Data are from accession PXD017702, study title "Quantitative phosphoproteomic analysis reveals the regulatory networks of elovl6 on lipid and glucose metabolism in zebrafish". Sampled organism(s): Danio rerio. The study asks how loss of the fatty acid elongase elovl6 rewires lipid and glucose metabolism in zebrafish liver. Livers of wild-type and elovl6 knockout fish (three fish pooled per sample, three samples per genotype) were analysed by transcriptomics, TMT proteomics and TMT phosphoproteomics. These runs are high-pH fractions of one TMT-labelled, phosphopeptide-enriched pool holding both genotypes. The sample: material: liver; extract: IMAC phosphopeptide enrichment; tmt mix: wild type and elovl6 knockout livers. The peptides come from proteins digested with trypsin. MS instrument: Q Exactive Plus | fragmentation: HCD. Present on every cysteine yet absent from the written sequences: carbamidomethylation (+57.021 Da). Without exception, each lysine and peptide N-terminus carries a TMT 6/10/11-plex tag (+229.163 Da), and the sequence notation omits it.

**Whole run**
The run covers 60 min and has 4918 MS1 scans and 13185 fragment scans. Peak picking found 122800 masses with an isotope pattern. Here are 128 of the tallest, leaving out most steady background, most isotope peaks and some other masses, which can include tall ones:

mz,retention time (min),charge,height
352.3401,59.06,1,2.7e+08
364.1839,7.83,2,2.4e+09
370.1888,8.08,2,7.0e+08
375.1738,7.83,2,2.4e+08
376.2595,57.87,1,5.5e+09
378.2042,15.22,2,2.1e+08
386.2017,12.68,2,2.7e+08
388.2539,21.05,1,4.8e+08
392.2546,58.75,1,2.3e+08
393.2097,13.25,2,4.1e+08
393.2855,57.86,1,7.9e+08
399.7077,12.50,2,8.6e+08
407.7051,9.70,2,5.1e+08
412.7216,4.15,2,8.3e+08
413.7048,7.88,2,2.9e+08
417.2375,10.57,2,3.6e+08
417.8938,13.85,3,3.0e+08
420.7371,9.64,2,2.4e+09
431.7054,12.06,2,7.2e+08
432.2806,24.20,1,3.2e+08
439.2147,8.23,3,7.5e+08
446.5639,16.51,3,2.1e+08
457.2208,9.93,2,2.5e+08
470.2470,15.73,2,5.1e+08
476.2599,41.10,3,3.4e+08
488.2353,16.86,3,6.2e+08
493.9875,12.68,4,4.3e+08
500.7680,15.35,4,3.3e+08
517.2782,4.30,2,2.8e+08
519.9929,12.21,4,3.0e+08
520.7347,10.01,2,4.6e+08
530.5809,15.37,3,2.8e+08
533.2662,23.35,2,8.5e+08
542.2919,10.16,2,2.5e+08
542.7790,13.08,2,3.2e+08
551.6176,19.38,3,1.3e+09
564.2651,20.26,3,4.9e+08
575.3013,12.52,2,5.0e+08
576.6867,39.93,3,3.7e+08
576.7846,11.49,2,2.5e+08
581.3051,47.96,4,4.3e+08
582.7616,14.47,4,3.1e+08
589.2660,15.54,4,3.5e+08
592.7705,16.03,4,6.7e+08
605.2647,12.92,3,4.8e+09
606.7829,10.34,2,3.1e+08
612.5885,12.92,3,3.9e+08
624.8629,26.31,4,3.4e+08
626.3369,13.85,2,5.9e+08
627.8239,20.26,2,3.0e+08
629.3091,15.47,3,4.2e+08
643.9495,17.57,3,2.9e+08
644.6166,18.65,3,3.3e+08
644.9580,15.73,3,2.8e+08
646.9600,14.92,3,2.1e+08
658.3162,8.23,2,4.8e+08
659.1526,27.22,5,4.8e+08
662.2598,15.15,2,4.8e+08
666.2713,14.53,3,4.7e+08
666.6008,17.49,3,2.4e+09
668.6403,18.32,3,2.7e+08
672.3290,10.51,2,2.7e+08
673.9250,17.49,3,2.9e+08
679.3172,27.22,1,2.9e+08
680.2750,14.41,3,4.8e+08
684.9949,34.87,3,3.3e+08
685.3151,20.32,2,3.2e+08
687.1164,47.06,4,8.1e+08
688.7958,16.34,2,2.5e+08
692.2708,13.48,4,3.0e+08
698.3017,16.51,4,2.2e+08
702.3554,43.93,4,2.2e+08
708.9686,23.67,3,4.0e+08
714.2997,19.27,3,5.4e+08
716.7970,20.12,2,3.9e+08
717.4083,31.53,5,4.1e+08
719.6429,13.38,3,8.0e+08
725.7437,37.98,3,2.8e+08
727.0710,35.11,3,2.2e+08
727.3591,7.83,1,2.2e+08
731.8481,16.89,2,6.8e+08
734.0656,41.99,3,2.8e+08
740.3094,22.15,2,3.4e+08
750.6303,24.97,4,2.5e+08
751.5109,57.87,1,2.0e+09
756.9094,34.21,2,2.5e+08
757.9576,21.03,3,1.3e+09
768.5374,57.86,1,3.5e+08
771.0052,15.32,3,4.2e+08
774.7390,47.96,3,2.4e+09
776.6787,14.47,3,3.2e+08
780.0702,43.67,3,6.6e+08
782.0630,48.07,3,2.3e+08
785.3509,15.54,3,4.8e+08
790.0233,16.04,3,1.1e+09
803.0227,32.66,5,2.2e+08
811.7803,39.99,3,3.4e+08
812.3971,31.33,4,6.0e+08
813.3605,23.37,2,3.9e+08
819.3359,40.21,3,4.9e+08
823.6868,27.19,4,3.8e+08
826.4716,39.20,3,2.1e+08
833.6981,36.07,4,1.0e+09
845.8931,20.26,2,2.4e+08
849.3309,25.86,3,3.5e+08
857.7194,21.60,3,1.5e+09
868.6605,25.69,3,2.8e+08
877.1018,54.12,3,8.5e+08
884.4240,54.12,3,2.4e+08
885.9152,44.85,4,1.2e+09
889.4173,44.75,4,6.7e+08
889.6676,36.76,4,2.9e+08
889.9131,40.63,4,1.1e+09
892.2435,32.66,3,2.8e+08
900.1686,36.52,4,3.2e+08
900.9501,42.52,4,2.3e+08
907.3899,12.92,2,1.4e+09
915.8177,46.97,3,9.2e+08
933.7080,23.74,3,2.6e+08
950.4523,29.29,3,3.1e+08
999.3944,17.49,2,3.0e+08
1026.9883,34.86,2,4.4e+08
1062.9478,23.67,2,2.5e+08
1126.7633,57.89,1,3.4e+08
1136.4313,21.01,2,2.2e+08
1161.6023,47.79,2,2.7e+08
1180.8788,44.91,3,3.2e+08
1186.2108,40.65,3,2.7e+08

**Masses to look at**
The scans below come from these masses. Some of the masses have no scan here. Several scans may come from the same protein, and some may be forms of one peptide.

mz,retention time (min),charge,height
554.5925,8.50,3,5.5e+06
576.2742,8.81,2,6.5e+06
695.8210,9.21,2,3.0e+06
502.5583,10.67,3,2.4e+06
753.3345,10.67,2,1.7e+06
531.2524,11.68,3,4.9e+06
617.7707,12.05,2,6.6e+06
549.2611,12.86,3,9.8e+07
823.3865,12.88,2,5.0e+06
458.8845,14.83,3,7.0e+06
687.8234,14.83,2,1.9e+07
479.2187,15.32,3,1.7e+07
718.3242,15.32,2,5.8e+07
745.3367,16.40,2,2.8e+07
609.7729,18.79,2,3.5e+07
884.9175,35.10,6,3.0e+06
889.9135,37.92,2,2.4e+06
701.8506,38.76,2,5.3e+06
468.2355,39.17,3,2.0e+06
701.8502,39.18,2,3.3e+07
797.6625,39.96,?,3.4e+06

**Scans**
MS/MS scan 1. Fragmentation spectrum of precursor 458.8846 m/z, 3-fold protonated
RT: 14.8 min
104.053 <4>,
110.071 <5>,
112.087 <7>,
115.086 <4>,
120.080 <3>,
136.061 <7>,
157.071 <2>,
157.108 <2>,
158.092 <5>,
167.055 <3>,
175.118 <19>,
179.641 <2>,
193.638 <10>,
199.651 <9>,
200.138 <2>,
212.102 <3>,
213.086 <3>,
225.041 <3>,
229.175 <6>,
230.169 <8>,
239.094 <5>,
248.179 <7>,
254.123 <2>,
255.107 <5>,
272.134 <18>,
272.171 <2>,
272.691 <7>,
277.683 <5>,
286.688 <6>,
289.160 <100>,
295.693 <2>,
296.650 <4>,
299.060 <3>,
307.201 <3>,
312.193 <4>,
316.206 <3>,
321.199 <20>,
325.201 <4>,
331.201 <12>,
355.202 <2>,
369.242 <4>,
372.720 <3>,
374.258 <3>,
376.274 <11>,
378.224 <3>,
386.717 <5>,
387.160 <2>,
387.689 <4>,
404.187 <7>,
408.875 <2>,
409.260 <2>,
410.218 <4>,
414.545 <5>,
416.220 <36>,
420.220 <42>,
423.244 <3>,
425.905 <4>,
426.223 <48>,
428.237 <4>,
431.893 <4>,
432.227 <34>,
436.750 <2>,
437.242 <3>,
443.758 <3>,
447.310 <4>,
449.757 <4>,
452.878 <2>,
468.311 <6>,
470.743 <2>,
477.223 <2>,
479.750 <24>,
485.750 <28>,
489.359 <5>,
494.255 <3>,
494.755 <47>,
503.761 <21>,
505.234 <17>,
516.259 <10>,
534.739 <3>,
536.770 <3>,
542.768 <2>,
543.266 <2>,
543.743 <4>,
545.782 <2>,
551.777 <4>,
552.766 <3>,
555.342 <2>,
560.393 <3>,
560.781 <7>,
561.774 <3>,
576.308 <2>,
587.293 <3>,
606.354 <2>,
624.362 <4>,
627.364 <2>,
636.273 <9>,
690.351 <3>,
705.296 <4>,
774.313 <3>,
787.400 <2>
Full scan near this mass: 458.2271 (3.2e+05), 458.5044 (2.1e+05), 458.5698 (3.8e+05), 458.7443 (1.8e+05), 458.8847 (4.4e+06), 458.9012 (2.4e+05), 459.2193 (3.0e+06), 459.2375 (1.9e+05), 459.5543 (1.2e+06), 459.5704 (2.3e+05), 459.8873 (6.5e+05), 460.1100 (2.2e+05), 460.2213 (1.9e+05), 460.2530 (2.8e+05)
Rank 1: RVSS[+79.9663]MTDNR - 95%
From: Eukaryotic translation initiation factor 4 gamma 1a (eif4g1a, A1L1W1)
Marked peaks:
y1: 175.12
y2: 289.16
y3: 404.19
y4: 505.23
y5: 636.27
b1 2+: 193.64
b3 2+: 286.69
b7 2+: 543.74
y1-H2O: 157.11
y1-NH3: 158.09
y2-NH3: 272.13
y3-NH3: 387.16
y6-H3PO4: 705.30
b2-NH3: 468.31
b3-NH3: 555.34
b3-H2O 2+: 277.68
b4-H3PO4 2+: 321.20
b5-H3PO4 2+: 386.72
b6-H3PO4 2+: 437.24
b6-H2O 2+: 477.22
b7-H3PO4 2+: 494.76
b7-H2O 2+: 534.74
b8-H3PO4 2+: 551.78
prec-H3PO4 3+: 426.22
prec-H2O 3+: 452.88
M immonium: 104.05
R-NH3 immonium: 112.09
tag ion: 230.17

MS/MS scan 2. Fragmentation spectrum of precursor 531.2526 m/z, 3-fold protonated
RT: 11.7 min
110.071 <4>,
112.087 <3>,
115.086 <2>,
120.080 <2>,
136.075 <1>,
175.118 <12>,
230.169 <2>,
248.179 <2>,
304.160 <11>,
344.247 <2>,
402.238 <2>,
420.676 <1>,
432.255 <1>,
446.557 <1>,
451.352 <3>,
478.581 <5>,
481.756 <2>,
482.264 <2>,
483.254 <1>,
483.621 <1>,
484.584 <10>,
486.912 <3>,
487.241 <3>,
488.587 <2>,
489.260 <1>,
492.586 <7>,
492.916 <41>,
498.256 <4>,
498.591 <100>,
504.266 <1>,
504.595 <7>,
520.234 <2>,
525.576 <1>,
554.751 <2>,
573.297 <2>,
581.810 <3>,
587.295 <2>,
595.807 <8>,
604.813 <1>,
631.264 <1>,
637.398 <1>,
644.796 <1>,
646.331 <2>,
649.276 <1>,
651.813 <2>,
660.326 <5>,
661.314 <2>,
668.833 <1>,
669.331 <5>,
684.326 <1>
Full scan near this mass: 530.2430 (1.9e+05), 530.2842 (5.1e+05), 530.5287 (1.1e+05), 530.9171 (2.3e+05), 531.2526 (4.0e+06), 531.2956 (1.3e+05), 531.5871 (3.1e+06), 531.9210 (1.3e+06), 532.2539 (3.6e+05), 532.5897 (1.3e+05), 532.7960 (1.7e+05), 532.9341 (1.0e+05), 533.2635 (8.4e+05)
Rank 1: RS[+79.9663]FSRESEER - 50%; or RSFS[+79.9663]RESEER - 45%
The doubt is over which residue is modified.
From: Eukaryotic translation initiation factor 4 gamma 1a (eif4g1a, A1L1W1)
Marked peaks (top candidate):
y1: 175.12
y2: 304.16
y4: 520.23
y5: 649.28
b8 2+: 644.80
y5-H2O: 631.26
y9-H3PO4 2+: 554.75
b8-H3PO4 2+: 595.81
b9-H3PO4 2+: 660.33
prec-H3PO4 3+: 498.59
prec-NH3 3+: 525.58
R-NH3 immonium: 112.09
F immonium: 120.08
tag ion: 230.17

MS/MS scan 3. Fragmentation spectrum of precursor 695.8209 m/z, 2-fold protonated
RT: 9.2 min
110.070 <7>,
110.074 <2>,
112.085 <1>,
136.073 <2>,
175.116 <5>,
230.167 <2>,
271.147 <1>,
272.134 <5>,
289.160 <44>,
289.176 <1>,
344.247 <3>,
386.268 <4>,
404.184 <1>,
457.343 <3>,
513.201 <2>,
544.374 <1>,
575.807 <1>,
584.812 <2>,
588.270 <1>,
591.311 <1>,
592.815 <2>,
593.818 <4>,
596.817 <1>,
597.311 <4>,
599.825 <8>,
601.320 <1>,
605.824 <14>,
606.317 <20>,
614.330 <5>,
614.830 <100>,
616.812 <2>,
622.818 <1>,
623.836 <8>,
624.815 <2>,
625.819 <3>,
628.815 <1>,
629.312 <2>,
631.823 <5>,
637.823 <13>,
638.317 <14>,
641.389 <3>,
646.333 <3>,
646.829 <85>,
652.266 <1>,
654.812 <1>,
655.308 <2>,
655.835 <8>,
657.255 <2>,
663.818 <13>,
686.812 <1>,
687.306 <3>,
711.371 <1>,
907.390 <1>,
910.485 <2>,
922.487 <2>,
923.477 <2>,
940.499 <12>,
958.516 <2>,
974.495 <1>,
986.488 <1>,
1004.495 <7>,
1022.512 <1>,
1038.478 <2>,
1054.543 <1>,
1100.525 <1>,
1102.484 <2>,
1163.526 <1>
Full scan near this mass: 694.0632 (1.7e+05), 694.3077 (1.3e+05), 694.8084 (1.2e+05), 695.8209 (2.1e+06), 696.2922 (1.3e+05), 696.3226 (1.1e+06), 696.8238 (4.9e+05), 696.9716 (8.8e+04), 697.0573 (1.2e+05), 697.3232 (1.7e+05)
Against scan 1, this peptide measures about 16.00 Da heavier. The peaks in common include scan 1's y1, y2 and y3. Moved by the same mass: scan 1's y5 to 652.27.
Rank 1: RVSS[+79.9663]M[+15.9949]TDNR - 50%; or RVS[+79.9663]SM[+15.9949]TDNR - 45%
The doubt is over which residue is modified.
From: Eukaryotic translation initiation factor 4 gamma 1a (eif4g1a, A1L1W1)
Marked peaks (top candidate):
y1: 175.12
y2: 289.16
y3: 404.18
y5: 652.27
b1: 386.27
b7: 1102.48
y2-H2O: 271.15
y2-NH3: 272.13
y5-CH4SO: 588.27
y8-H3PO4: 907.39
b4-H3PO4: 641.39
b7-H3PO4: 1004.50
b7-CH4SO: 1038.48
a2: 457.34
a3: 544.37
prec-H3PO4 2+: 646.83
prec-CH4SO 2+: 663.82
prec-H2O 2+: 686.81
prec-NH3 2+: 687.31
R-NH3 immonium: 112.09
tag ion: 230.17

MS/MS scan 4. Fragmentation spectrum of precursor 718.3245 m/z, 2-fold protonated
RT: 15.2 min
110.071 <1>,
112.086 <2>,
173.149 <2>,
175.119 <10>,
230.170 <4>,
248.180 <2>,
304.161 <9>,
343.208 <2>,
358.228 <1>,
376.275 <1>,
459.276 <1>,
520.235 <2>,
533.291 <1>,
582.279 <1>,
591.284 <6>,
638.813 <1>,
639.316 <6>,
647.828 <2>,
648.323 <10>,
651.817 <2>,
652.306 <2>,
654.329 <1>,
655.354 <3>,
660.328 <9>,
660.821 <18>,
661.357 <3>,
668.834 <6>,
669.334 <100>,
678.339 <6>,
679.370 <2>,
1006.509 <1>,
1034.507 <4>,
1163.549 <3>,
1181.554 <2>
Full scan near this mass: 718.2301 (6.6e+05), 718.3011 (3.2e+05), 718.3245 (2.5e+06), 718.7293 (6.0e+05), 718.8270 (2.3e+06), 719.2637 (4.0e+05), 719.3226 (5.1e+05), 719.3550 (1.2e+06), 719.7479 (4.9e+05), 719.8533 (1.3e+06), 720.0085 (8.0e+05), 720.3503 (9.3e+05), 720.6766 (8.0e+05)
Rank 1: S[+79.9663]FSRESEER - 55%; or SFS[+79.9663]RESEER - 45%
The doubt is over which residue is modified.
From: Eukaryotic translation initiation factor 4 gamma 1a (eif4g1a, A1L1W1)
Marked peaks (top candidate):
y1: 175.12
y2: 304.16
y4: 520.24
b3-H3PO4: 533.29
b7-H3PO4: 1034.51
b8-H3PO4: 1163.55
b8-H3PO4 2+: 582.28
prec-H3PO4 2+: 669.33
R-NH3 immonium: 112.09
tag ion: 230.17

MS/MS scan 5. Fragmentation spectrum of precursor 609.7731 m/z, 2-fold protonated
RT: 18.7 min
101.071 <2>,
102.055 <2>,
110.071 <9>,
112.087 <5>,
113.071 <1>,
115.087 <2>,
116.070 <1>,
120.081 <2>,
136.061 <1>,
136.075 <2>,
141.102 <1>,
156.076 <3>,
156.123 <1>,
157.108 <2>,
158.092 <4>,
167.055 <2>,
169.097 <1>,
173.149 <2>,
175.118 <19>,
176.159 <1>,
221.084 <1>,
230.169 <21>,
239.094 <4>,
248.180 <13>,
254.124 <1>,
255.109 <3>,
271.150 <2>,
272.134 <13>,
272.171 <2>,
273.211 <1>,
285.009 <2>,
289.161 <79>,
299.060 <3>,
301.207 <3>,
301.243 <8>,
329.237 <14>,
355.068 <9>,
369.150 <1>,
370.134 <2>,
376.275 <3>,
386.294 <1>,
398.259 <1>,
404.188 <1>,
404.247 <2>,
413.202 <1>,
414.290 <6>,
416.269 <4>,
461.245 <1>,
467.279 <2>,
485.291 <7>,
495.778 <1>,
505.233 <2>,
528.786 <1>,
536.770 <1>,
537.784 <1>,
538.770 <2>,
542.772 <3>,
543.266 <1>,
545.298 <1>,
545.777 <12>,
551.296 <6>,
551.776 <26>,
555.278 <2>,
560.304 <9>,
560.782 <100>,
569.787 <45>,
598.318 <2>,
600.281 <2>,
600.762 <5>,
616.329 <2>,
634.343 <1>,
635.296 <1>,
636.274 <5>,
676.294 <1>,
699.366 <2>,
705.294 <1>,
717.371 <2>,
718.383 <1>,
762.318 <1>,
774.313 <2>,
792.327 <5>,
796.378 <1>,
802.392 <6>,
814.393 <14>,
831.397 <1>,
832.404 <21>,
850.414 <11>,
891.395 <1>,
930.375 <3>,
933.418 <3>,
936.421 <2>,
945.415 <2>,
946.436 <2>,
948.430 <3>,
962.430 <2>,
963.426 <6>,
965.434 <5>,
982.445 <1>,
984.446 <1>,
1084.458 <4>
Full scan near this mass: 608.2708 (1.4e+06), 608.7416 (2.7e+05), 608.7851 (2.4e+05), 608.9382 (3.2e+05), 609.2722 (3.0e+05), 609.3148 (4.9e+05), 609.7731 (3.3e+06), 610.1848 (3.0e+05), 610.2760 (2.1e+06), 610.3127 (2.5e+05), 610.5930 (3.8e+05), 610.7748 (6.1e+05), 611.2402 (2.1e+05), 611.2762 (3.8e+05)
Compared with scan 1, this peptide measures about 156.10 Da lighter. Shared peaks include scan 1's y1, y2, y3, y4 and y5.
Rank 1: VSS[+79.9663]MTDNR - 98%
From: Eukaryotic translation initiation factor 4 gamma 1a (eif4g1a, A1L1W1)
Marked peaks:
y1: 175.12
y2: 289.16
y3: 404.19
y4: 505.23
y5: 636.27
b1: 329.24
b2: 416.27
b6: 930.38
y1-H2O: 157.11
y1-NH3: 158.09
y2-H2O: 271.15
y2-NH3: 272.13
y6-H3PO4: 705.29
y7-H3PO4: 792.33
b2-H2O: 398.26
b3-H3PO4: 485.29
b4-H3PO4: 616.33
b5-H3PO4: 717.37
b6-H3PO4: 832.40
a1: 301.24
prec-H3PO4 2+: 560.78
prec-H2O 2+: 600.76
R-NH3 immonium: 112.09
tag ion: 230.17

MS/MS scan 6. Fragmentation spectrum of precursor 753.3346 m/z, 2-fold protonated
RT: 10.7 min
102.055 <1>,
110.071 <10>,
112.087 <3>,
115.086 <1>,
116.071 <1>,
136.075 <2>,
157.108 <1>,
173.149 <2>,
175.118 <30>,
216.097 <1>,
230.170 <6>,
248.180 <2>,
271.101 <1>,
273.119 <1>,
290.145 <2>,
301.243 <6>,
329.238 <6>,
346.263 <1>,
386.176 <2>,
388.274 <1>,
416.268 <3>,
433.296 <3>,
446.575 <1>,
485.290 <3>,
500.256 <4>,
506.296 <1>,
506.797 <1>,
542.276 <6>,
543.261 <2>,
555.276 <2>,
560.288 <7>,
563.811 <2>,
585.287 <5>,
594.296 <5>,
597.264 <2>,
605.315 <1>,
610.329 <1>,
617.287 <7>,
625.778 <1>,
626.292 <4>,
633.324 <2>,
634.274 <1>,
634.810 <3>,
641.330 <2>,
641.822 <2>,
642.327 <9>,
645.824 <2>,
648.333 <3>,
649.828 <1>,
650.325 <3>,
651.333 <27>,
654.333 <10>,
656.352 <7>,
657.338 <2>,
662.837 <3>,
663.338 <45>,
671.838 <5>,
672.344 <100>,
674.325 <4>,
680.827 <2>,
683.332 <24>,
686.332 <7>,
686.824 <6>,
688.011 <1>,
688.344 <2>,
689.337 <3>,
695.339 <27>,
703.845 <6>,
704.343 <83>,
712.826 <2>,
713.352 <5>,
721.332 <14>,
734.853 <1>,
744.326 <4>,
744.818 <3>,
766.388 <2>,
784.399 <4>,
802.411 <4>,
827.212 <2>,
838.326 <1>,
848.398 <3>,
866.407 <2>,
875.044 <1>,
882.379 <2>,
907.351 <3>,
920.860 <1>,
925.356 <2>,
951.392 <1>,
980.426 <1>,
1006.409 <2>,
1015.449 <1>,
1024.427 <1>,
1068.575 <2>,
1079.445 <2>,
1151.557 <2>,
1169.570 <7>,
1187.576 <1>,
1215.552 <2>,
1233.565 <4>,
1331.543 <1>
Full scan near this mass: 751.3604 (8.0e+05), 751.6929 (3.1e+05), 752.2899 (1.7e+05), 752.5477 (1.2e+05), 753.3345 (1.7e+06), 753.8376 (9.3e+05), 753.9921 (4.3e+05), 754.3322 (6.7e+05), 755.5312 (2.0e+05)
Against scan 5, this peptide measures about 287.12 Da heavier. The peaks in common include that scan's b1, b2 and y1.
Rank 1: VSSM[+15.9949]T[+79.9663]DNRDR - 75%; or VSS[+79.9663]M[+15.9949]TDNRDR - 25%
The doubt is over which residue is modified.
From: Eukaryotic translation initiation factor 4 gamma 1a (eif4g1a, A1L1W1)
Marked peaks (top candidate):
y1: 175.12
y2: 290.15
y4: 560.29
b1: 329.24
b2: 416.27
b9: 1331.54
y1-H2O: 157.11
y2-NH3: 273.12
y4-H2O: 542.28
y4-NH3: 543.26
y6-H2O: 838.33
y9-H3PO4: 1079.45
b3-H2O: 485.29
b6-H3PO4: 848.40
b6-CH4SO: 882.38
b9-H3PO4: 1233.57
b9-H3PO4 2+: 617.29
a1: 301.24
a2: 388.27
prec-H3PO4 2+: 704.34
prec-CH4SO 2+: 721.33
prec-H2O 2+: 744.33
prec-NH3 2+: 744.82
internal DNR: 386.18
R-NH3 immonium: 112.09
tag ion: 230.17

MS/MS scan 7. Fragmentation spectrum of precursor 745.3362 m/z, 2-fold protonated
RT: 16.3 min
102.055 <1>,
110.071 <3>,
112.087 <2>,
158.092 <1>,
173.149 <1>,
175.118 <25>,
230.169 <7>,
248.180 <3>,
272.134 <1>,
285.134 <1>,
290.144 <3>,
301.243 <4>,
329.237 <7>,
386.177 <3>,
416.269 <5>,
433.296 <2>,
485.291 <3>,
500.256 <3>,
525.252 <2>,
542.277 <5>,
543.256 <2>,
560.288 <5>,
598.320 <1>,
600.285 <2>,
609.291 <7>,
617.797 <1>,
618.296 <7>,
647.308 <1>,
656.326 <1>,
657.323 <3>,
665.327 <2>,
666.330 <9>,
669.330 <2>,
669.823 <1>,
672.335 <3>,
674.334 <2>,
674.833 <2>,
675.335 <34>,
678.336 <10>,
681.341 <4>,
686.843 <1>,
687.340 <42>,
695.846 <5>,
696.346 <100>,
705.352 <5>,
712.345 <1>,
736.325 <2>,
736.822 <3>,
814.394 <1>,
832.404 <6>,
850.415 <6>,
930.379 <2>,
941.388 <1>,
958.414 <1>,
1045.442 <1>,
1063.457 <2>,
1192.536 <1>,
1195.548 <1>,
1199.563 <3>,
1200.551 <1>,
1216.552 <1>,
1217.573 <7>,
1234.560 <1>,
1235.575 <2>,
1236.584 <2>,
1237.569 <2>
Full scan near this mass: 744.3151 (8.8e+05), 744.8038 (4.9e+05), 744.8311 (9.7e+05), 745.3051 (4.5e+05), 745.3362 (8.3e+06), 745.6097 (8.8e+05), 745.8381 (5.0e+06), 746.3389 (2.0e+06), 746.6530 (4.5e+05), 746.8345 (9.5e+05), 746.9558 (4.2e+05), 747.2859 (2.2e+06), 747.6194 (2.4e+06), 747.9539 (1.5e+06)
Against scan 5, the neutral mass is about 271.13 Da heavier. Recurring here: scan 5's b1, b2, b6 and y1. Shifted by that mass: that scan's y2 to 560.29 (y4 here).
Rank 1: VSS[+79.9663]MTDNRDR - 65%; or VSSMT[+79.9663]DNRDR - 30%
The doubt is over which residue is modified.
From: Eukaryotic translation initiation factor 4 gamma 1a (eif4g1a, A1L1W1)
Marked peaks (top candidate):
y1: 175.12
y2: 290.14
y4: 560.29
b1: 329.24
b2: 416.27
b6: 930.38
y1-NH3: 158.09
y2-H2O: 272.13
y4-H2O: 542.28
y4-NH3: 543.26
y9-H3PO4: 1063.46
b3-H3PO4: 485.29
b6-H3PO4: 832.40
b9-H3PO4: 1217.57
b9-H3PO4 2+: 609.29
a1: 301.24
prec-H3PO4 2+: 696.35
prec-H2O 2+: 736.33
prec-NH3 2+: 736.82
internal DNR: 386.18
R-NH3 immonium: 112.09
tag ion: 230.17

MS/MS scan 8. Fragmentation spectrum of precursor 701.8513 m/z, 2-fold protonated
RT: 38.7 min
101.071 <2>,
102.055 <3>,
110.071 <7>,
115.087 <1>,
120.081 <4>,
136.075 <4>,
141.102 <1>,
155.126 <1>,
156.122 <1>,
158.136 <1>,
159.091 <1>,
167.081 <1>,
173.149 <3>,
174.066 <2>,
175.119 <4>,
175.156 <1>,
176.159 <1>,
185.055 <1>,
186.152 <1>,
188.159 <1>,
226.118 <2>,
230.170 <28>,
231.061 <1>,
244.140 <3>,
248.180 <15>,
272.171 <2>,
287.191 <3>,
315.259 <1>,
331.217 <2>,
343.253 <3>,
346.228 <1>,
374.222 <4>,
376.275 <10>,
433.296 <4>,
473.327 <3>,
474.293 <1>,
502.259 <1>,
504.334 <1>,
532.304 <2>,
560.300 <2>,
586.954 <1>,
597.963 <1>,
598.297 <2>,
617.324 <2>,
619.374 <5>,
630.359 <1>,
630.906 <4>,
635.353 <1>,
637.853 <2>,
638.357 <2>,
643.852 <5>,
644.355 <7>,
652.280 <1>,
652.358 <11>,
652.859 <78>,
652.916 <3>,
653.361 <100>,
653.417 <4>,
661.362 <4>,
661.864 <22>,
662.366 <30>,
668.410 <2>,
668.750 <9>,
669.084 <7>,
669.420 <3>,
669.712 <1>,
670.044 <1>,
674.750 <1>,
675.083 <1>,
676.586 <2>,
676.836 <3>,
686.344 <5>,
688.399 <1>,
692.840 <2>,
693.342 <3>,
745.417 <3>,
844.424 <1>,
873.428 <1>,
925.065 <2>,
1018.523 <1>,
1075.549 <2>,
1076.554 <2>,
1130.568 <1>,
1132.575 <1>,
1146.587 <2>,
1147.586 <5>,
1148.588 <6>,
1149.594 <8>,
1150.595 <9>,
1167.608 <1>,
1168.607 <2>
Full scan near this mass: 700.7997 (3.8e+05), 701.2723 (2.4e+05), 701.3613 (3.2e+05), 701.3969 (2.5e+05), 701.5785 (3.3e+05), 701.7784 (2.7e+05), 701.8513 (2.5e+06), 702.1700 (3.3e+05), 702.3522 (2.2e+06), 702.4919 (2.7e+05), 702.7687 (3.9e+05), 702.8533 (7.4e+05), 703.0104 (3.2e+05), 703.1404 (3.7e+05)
Rank 1: GSWGS[+79.9663]WGK - 99%
From: Eukaryotic translation initiation factor 4 gamma 1a (eif4g1a, A1L1W1)
Marked peaks:
y1: 376.28
y2: 433.30
y3: 619.37
b1: 287.19
b2: 374.22
b3: 560.30
b4: 617.32
y4-H3PO4: 688.40
y5-H3PO4: 745.42
y7-H3PO4: 1018.52
b5-H3PO4: 686.34
a2: 346.23
a3: 532.30
prec-H3PO4 2+: 652.86
prec-H2O 2+: 692.84
W immonium: 159.09
tag ion: 230.17
prec-H3PO4 2+ isotope: 653.36
prec-H2O 2+ isotope: 693.34

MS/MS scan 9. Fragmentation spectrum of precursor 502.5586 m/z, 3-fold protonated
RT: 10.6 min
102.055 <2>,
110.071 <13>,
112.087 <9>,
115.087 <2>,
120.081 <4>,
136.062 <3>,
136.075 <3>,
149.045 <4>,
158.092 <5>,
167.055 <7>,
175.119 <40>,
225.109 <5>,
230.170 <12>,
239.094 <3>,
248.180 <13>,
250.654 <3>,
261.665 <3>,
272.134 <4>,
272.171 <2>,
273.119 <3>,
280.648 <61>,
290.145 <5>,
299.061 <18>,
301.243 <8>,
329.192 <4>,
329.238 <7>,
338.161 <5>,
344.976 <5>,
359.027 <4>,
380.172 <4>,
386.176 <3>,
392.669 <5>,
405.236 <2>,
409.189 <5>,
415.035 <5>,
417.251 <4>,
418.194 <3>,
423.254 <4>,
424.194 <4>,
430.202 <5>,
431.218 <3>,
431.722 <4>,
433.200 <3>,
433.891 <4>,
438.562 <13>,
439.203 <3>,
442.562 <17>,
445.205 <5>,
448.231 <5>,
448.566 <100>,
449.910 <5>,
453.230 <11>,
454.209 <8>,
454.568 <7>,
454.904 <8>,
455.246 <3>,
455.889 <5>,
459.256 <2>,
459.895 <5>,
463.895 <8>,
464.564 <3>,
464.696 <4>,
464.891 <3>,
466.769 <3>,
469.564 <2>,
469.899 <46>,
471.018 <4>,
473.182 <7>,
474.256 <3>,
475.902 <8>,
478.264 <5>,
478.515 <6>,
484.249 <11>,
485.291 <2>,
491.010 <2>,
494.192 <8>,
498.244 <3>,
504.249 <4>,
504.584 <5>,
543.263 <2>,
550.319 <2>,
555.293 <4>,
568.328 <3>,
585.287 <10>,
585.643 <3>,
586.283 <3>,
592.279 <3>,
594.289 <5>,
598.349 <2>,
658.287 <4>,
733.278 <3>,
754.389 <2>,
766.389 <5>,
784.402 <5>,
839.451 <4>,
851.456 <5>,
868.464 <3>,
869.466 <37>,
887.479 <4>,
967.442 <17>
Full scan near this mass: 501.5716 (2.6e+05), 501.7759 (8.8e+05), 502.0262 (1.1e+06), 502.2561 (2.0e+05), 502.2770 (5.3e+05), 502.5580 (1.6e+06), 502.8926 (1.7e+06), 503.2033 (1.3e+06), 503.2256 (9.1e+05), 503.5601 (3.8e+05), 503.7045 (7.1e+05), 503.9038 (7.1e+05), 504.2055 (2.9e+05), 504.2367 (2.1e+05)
Rank 1: VSS[+79.9663]M[+15.9949]TDNRDR - 45%; or VS[+79.9663]SM[+15.9949]TDNRDR - 30%; or VSSM[+15.9949]T[+79.9663]DNRDR - 20%
The doubt is over which residue is modified.
From: Eukaryotic translation initiation factor 4 gamma 1a (eif4g1a, A1L1W1)
Marked peaks (top candidate):
y1: 175.12
y2: 290.15
y4 2+: 280.65
y5 2+: 338.16
b1: 329.24
y1-NH3: 158.09
y2-H2O: 272.13
y2-NH3: 273.12
y4-NH3: 543.26
y5-NH3: 658.29
y6-NH3 2+: 380.17
b3-H3PO4: 485.29
a1: 301.24
prec-H3PO4 3+: 469.90
internal DNR: 386.18
R-NH3 immonium: 112.09
tag ion: 230.17

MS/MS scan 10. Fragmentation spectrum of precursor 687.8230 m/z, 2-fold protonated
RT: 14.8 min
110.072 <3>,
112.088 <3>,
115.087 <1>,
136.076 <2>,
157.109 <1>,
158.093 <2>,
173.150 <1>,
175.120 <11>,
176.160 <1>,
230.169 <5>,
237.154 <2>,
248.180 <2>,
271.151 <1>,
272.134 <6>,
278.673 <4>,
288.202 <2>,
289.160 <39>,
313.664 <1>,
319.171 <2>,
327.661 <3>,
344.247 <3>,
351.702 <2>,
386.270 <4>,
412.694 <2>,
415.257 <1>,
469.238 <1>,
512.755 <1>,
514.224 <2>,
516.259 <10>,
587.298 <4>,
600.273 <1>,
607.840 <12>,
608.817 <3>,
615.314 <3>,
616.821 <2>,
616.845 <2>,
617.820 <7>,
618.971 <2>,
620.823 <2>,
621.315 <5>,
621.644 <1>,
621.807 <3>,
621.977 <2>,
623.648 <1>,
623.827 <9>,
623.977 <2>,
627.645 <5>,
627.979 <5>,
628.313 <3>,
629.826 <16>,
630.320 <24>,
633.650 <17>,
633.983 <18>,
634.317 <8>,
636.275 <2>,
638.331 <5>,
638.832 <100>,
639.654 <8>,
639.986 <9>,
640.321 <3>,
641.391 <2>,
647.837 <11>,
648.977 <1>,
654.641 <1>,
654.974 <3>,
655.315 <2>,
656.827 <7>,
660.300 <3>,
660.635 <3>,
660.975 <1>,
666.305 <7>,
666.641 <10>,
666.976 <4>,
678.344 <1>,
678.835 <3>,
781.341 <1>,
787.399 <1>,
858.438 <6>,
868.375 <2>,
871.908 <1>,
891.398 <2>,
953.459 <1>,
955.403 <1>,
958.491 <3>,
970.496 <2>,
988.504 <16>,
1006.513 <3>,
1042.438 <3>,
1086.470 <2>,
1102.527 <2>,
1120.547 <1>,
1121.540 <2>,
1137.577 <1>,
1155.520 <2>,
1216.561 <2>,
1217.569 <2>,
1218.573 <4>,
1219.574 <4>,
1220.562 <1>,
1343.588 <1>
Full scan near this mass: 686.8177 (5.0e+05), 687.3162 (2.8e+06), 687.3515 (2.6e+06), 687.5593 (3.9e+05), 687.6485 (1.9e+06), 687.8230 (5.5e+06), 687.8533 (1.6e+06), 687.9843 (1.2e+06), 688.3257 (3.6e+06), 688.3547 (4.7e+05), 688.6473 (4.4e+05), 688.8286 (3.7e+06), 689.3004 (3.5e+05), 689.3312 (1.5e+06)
The same neutral mass as scan 1, at another charge and at about the same time. Shared peaks include that scan's y1, y2 and y5.
Rank 1: RVSS[+79.9663]MTDNR - 55%; or RVS[+79.9663]SMTDNR - 45%
The doubt is over which residue is modified.
From: Eukaryotic translation initiation factor 4 gamma 1a (eif4g1a, A1L1W1)
Marked peaks (top candidate):
y1: 175.12
y2: 289.16
y5: 636.28
b1: 386.27
b7: 1086.47
y1-H2O: 157.11
y1-NH3: 158.09
y2-H2O: 271.15
y2-NH3: 272.13
y8-H3PO4: 891.40
b4-H3PO4: 641.39
b7-H3PO4: 988.50
prec-H3PO4 2+: 638.83
R-NH3 immonium: 112.09
tag ion: 230.17

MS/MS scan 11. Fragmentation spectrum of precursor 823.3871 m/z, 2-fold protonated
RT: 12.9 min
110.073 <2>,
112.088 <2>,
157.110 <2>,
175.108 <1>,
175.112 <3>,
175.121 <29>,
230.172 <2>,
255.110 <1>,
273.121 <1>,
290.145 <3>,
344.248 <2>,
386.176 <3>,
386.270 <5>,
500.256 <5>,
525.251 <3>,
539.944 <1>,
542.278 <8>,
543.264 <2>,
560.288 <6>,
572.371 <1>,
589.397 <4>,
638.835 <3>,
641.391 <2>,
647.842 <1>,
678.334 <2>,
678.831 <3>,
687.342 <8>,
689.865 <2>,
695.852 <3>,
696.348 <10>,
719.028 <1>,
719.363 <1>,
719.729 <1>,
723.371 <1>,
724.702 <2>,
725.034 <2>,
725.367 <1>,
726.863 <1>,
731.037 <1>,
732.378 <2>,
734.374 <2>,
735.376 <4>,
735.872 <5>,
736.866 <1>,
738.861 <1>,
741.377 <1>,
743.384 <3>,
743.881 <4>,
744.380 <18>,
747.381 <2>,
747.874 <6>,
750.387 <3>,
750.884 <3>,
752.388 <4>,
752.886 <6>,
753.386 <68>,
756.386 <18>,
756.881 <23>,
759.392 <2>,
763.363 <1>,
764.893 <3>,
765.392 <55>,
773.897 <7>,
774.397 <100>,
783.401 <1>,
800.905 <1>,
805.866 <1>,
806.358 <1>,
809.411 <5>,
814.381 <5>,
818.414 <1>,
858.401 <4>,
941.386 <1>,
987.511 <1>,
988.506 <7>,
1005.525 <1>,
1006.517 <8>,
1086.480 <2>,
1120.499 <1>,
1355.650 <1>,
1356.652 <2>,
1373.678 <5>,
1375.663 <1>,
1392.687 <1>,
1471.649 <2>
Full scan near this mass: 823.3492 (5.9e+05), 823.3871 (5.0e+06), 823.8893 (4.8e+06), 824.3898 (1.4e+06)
Rank 1: RVSS[+79.9663]MTDNRDR - 60%; or RVSSMT[+79.9663]DNRDR - 35%
The doubt is over which residue is modified.
From: Eukaryotic translation initiation factor 4 gamma 1a (eif4g1a, A1L1W1)
Marked peaks (top candidate):
y1: 175.12
y2: 290.15
y4: 560.29
b1: 386.27
b3: 572.37
b7: 1086.48
b10: 1471.65
y1-H2O: 157.11
y2-NH3: 273.12
y4-H2O: 542.28
y4-NH3: 543.26
b4-H3PO4: 641.39
b7-H3PO4: 988.51
b10-H3PO4: 1373.68
b10-H3PO4 2+: 687.34
prec-H3PO4 2+: 774.40
prec-H2O 2+: 814.38
internal DNR: 386.18
R-NH3 immonium: 112.09
tag ion: 230.17

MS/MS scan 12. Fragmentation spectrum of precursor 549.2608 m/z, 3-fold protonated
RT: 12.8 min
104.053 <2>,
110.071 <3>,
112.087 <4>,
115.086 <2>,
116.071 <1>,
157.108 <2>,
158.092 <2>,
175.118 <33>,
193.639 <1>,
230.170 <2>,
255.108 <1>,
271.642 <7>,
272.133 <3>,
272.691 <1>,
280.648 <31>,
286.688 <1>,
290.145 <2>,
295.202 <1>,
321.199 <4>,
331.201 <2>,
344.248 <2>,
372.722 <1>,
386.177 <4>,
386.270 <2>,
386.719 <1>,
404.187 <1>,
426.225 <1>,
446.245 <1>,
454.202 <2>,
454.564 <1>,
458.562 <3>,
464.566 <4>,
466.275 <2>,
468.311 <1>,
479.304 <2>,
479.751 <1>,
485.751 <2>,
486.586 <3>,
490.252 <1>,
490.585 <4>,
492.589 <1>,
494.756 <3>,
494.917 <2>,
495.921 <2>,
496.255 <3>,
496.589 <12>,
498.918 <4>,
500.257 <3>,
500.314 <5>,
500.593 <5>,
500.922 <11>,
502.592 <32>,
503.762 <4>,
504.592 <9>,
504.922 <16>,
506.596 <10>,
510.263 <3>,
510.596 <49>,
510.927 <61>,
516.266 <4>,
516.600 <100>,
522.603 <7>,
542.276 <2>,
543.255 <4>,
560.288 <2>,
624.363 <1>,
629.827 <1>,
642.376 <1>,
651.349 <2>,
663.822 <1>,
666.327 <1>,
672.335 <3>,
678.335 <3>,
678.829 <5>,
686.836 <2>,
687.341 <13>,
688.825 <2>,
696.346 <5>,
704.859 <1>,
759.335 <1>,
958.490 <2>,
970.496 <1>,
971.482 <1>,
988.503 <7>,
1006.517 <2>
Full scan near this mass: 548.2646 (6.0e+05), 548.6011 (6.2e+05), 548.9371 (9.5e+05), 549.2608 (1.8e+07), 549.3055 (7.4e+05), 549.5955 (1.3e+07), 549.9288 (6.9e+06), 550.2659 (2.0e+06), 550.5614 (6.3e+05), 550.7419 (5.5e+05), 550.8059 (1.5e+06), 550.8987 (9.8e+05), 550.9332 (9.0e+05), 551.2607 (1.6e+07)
Compared with scan 1, the neutral mass is about 271.13 Da heavier. The peaks in common include that scan's b1 2+, b3 2+ and y1. Moved by the same mass: scan 1's y2 to 560.29 (y4 here).
Rank 1: RVSS[+79.9663]MTDNRDR - 90%; or RVS[+79.9663]SMTDNRDR - 10%
The doubt is over which residue is modified.
From: Eukaryotic translation initiation factor 4 gamma 1a (eif4g1a, A1L1W1)
Marked peaks (top candidate):
y1: 175.12
y2: 290.15
y3: 446.25
y4: 560.29
y4 2+: 280.65
y7 2+: 454.20
b1: 386.27
b1 2+: 193.64
b3 2+: 286.69
y1-H2O: 157.11
y1-NH3: 158.09
y2-H2O: 272.13
y4-H2O: 542.28
y4-H2O 2+: 271.64
y6-NH3: 759.34
b2-NH3: 468.31
b4-H3PO4 2+: 321.20
b5-H3PO4 2+: 386.72
b7-H3PO4: 988.50
b7-H3PO4 2+: 494.76
b9-H3PO4 2+: 629.83
b10-H3PO4 2+: 687.34
prec-H3PO4 3+: 516.60
prec-H2O 3+: 543.26
internal DNR: 386.18
M immonium: 104.05
R-NH3 immonium: 112.09
tag ion: 230.17

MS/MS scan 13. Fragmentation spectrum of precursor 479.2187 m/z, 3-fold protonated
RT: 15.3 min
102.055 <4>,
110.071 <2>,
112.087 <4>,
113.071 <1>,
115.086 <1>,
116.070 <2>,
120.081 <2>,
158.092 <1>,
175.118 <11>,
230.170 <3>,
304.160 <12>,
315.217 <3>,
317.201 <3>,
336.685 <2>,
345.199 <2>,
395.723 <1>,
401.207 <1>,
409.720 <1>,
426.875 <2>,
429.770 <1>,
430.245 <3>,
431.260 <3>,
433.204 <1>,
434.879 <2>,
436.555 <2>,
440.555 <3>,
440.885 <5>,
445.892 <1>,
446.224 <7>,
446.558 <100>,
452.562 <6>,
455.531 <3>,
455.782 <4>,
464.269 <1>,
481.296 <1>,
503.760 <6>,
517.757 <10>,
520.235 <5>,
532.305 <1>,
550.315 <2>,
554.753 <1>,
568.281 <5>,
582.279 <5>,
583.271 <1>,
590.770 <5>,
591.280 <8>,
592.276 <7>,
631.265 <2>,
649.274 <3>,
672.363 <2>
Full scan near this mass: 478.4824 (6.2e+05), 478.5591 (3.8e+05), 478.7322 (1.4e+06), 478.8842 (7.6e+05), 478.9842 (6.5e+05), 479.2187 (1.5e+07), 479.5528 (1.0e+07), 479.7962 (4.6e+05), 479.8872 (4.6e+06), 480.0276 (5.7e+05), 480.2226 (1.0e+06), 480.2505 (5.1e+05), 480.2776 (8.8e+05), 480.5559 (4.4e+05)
Rank 1: SFS[+79.9663]RESEER - 98%
From: Eukaryotic translation initiation factor 4 gamma 1a (eif4g1a, A1L1W1)
Marked peaks:
y1: 175.12
y2: 304.16
y3: 433.20
y4: 520.24
y5: 649.27
b1: 317.20
b2: 464.27
b3: 631.27
y1-NH3: 158.09
b4-H3PO4 2+: 345.20
b5-H3PO4 2+: 409.72
b7-H3PO4 2+: 517.76
b8-H3PO4 2+: 582.28
prec-H3PO4 3+: 446.56
E immonium: 102.06
R-NH3 immonium: 112.09
F immonium: 120.08
tag ion: 230.17

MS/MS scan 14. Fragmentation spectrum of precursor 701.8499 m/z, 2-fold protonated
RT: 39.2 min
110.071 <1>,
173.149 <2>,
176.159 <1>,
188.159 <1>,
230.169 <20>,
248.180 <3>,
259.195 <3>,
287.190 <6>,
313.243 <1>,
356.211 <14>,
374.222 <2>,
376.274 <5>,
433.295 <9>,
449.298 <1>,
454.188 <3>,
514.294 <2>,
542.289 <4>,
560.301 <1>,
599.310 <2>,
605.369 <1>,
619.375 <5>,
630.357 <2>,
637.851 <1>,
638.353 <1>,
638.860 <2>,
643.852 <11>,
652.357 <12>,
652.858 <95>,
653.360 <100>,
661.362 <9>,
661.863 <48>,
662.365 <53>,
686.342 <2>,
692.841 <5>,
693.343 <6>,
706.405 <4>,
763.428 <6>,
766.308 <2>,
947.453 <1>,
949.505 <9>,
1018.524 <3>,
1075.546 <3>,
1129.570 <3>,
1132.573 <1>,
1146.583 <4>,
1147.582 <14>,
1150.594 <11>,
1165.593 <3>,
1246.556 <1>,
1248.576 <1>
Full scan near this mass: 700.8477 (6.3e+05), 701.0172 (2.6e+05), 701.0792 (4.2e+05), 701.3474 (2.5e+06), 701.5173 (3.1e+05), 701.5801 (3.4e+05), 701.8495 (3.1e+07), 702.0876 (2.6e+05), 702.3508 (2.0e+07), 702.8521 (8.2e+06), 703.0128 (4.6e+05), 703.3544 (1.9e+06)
Same precursor as scan 8. A modification may sit on another residue here, which would move the fragments between the two sites. Recurring here: that scan's b1, y1, y2 and y3.
Rank 1: GS[+79.9663]WGSWGK - 99%
From: Eukaryotic translation initiation factor 4 gamma 1a (eif4g1a, A1L1W1)
Marked peaks:
y1: 376.27
y2: 433.30
y3: 619.38
y4: 706.41
y5: 763.43
y6: 949.51
b1: 287.19
b2: 454.19
y7-H3PO4: 1018.52
b2-H3PO4: 356.21
b3-H3PO4: 542.29
b4-H3PO4: 599.31
b5-H3PO4: 686.34
b5-H2O: 766.31
a1: 259.20
prec-H3PO4 2+: 652.86
prec-H2O 2+: 692.84
tag ion: 230.17
prec-H3PO4 2+ isotope: 653.36
prec-H2O 2+ isotope: 693.34

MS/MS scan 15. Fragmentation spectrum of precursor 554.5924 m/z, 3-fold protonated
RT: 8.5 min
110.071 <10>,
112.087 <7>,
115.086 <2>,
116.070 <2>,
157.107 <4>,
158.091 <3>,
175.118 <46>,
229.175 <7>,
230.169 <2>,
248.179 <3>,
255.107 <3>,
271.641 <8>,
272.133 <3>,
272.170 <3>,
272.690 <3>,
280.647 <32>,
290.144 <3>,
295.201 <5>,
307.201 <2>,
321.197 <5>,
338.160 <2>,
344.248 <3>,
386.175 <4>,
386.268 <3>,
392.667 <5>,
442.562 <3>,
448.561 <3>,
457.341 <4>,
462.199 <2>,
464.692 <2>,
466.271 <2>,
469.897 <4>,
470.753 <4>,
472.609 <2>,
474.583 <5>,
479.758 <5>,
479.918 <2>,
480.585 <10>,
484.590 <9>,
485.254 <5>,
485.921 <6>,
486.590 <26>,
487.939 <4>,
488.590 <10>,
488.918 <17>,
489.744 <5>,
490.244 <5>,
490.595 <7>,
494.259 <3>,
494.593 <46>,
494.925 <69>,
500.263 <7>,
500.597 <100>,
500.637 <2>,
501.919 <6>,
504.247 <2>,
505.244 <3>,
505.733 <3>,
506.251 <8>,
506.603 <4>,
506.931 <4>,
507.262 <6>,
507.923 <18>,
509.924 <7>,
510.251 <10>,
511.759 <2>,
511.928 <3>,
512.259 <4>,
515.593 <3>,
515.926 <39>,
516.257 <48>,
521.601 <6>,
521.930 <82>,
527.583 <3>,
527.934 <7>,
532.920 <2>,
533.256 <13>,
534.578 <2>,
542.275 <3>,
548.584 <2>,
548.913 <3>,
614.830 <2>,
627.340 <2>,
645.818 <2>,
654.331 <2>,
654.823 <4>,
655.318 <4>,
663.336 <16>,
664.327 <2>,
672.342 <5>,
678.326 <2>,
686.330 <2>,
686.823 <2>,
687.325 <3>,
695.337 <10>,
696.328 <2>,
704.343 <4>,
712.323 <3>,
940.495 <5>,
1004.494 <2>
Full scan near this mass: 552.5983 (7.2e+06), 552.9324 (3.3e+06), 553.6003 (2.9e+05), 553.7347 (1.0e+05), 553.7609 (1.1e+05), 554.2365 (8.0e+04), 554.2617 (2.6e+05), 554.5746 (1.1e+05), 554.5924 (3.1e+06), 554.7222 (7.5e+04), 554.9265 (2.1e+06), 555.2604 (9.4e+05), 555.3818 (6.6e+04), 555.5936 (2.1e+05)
Compared with scan 12, the neutral mass is about 15.99 Da heavier. Shared peaks include that scan's b1, y1, y2 and y4 2+. Moved by the same mass, divided by the ion's charge: that scan's y7 2+ to 462.20.
Rank 1: RVSS[+79.9663]M[+15.9949]TDNRDR - 60%; or RVS[+79.9663]SM[+15.9949]TDNRDR - 35%
The doubt is over which residue is modified.
From: Eukaryotic translation initiation factor 4 gamma 1a (eif4g1a, A1L1W1)
Marked peaks (top candidate):
y1: 175.12
y2: 290.14
y4 2+: 280.65
y5 2+: 338.16
y7 2+: 462.20
b1: 386.27
y1-H2O: 157.11
y1-NH3: 158.09
y2-H2O: 272.13
y4-H2O: 542.28
y4-H2O 2+: 271.64
b4-H3PO4 2+: 321.20
b7-H3PO4: 1004.49
b10-H3PO4 2+: 695.34
a2: 457.34
prec-H3PO4 3+: 521.93
prec-CH4SO 3+: 533.26
prec-H2O 3+: 548.58
prec-NH3 3+: 548.91
internal DNR: 386.18
R-NH3 immonium: 112.09
tag ion: 230.17

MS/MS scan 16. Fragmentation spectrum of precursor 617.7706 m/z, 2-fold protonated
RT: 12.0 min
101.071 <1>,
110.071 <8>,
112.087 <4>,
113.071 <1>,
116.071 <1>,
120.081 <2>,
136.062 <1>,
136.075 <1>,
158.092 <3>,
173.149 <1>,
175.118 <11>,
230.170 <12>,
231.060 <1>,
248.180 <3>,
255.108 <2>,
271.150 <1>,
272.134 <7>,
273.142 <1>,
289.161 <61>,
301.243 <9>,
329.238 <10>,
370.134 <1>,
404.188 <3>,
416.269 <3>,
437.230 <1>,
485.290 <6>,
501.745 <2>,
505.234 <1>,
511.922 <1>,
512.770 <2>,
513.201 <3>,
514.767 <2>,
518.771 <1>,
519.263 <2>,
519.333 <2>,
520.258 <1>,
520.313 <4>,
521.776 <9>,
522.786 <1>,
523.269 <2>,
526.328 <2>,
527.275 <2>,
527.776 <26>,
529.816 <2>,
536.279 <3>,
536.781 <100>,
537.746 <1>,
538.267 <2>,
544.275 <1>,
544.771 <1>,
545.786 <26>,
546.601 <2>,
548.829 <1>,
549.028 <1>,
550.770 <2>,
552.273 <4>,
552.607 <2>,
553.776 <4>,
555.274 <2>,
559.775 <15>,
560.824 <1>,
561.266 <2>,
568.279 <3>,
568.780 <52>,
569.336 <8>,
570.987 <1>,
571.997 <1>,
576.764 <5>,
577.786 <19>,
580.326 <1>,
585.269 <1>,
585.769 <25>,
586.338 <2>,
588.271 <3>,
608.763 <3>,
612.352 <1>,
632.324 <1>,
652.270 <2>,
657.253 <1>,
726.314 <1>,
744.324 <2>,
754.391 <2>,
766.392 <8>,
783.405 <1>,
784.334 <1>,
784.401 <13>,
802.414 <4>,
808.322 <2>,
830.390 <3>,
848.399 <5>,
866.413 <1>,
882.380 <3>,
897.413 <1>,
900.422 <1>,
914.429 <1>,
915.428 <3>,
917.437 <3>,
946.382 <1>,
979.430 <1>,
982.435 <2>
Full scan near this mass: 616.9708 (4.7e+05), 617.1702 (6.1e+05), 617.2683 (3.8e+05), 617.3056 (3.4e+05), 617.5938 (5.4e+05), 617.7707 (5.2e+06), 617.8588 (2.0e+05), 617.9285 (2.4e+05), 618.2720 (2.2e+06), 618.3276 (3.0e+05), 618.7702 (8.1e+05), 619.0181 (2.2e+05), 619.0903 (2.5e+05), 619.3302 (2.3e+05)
Relative to scan 5, this peptide measures about 15.99 Da heavier. Recurring here: scan 5's b1, b2, y1, y2, y3 and y4. Shifted by that mass: scan 5's b6 to 946.38, y5 to 652.27.
Rank 1: VSS[+79.9663]M[+15.9949]TDNR - 95%
From: Eukaryotic translation initiation factor 4 gamma 1a (eif4g1a, A1L1W1)
Marked peaks:
y1: 175.12
y2: 289.16
y3: 404.19
y4: 505.23
y5: 652.27
b1: 329.24
b2: 416.27
b6: 946.38
y1-NH3: 158.09
y2-H2O: 271.15
y2-NH3: 272.13
y5-CH4SO: 588.27
y7-H3PO4: 808.32
b3-H3PO4: 485.29
b4-H3PO4: 632.32
b6-H3PO4: 848.40
b6-CH4SO: 882.38
a1: 301.24
a3: 555.27
prec-H3PO4 2+: 568.78
prec-CH4SO 2+: 585.77
prec-H2O 2+: 608.76
R-NH3 immonium: 112.09
tag ion: 230.17

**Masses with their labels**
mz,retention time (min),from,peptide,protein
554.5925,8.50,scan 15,RVSS[+79.9663]M[+15.9949]TDNRDR (site uncertain),eif4g1a
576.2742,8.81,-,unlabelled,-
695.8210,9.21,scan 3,RVSS[+79.9663]M[+15.9949]TDNR (site uncertain),eif4g1a
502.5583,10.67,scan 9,VSS[+79.9663]M[+15.9949]TDNRDR (site uncertain),eif4g1a
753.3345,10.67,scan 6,VSSM[+15.9949]T[+79.9663]DNRDR (site uncertain),eif4g1a
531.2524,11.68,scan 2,RS[+79.9663]FSRESEER (site uncertain),eif4g1a
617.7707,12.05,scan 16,VSS[+79.9663]M[+15.9949]TDNR,eif4g1a
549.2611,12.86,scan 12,RVSS[+79.9663]MTDNRDR (site uncertain),eif4g1a
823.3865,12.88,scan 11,RVSS[+79.9663]MTDNRDR (site uncertain),eif4g1a
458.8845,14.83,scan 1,RVSS[+79.9663]MTDNR,eif4g1a
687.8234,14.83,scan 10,RVSS[+79.9663]MTDNR (site uncertain),eif4g1a
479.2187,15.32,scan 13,SFS[+79.9663]RESEER,eif4g1a
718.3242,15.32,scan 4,S[+79.9663]FSRESEER (site uncertain),eif4g1a
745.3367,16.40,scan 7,VSS[+79.9663]MTDNRDR (site uncertain),eif4g1a
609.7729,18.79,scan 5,VSS[+79.9663]MTDNR,eif4g1a
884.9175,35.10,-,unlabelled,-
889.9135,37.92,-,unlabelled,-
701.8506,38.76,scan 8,GSWGS[+79.9663]WGK,eif4g1a
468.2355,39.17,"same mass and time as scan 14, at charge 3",GS[+79.9663]WGSWGK,eif4g1a
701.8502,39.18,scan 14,GS[+79.9663]WGSWGK,eif4g1a
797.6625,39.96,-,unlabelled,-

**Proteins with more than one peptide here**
- Scans 1, 2, 3, 4, 5, 6, 7, 8, 9, 10, 11, 12, 13, 14, 15 and 16: 7 peptides of Eukaryotic translation initiation factor 4 gamma 1a (eif4g1a, A1L1W1). These scans cover residues 1060-1067, 1160-1169 and 1183-1193 of its 1585 residues.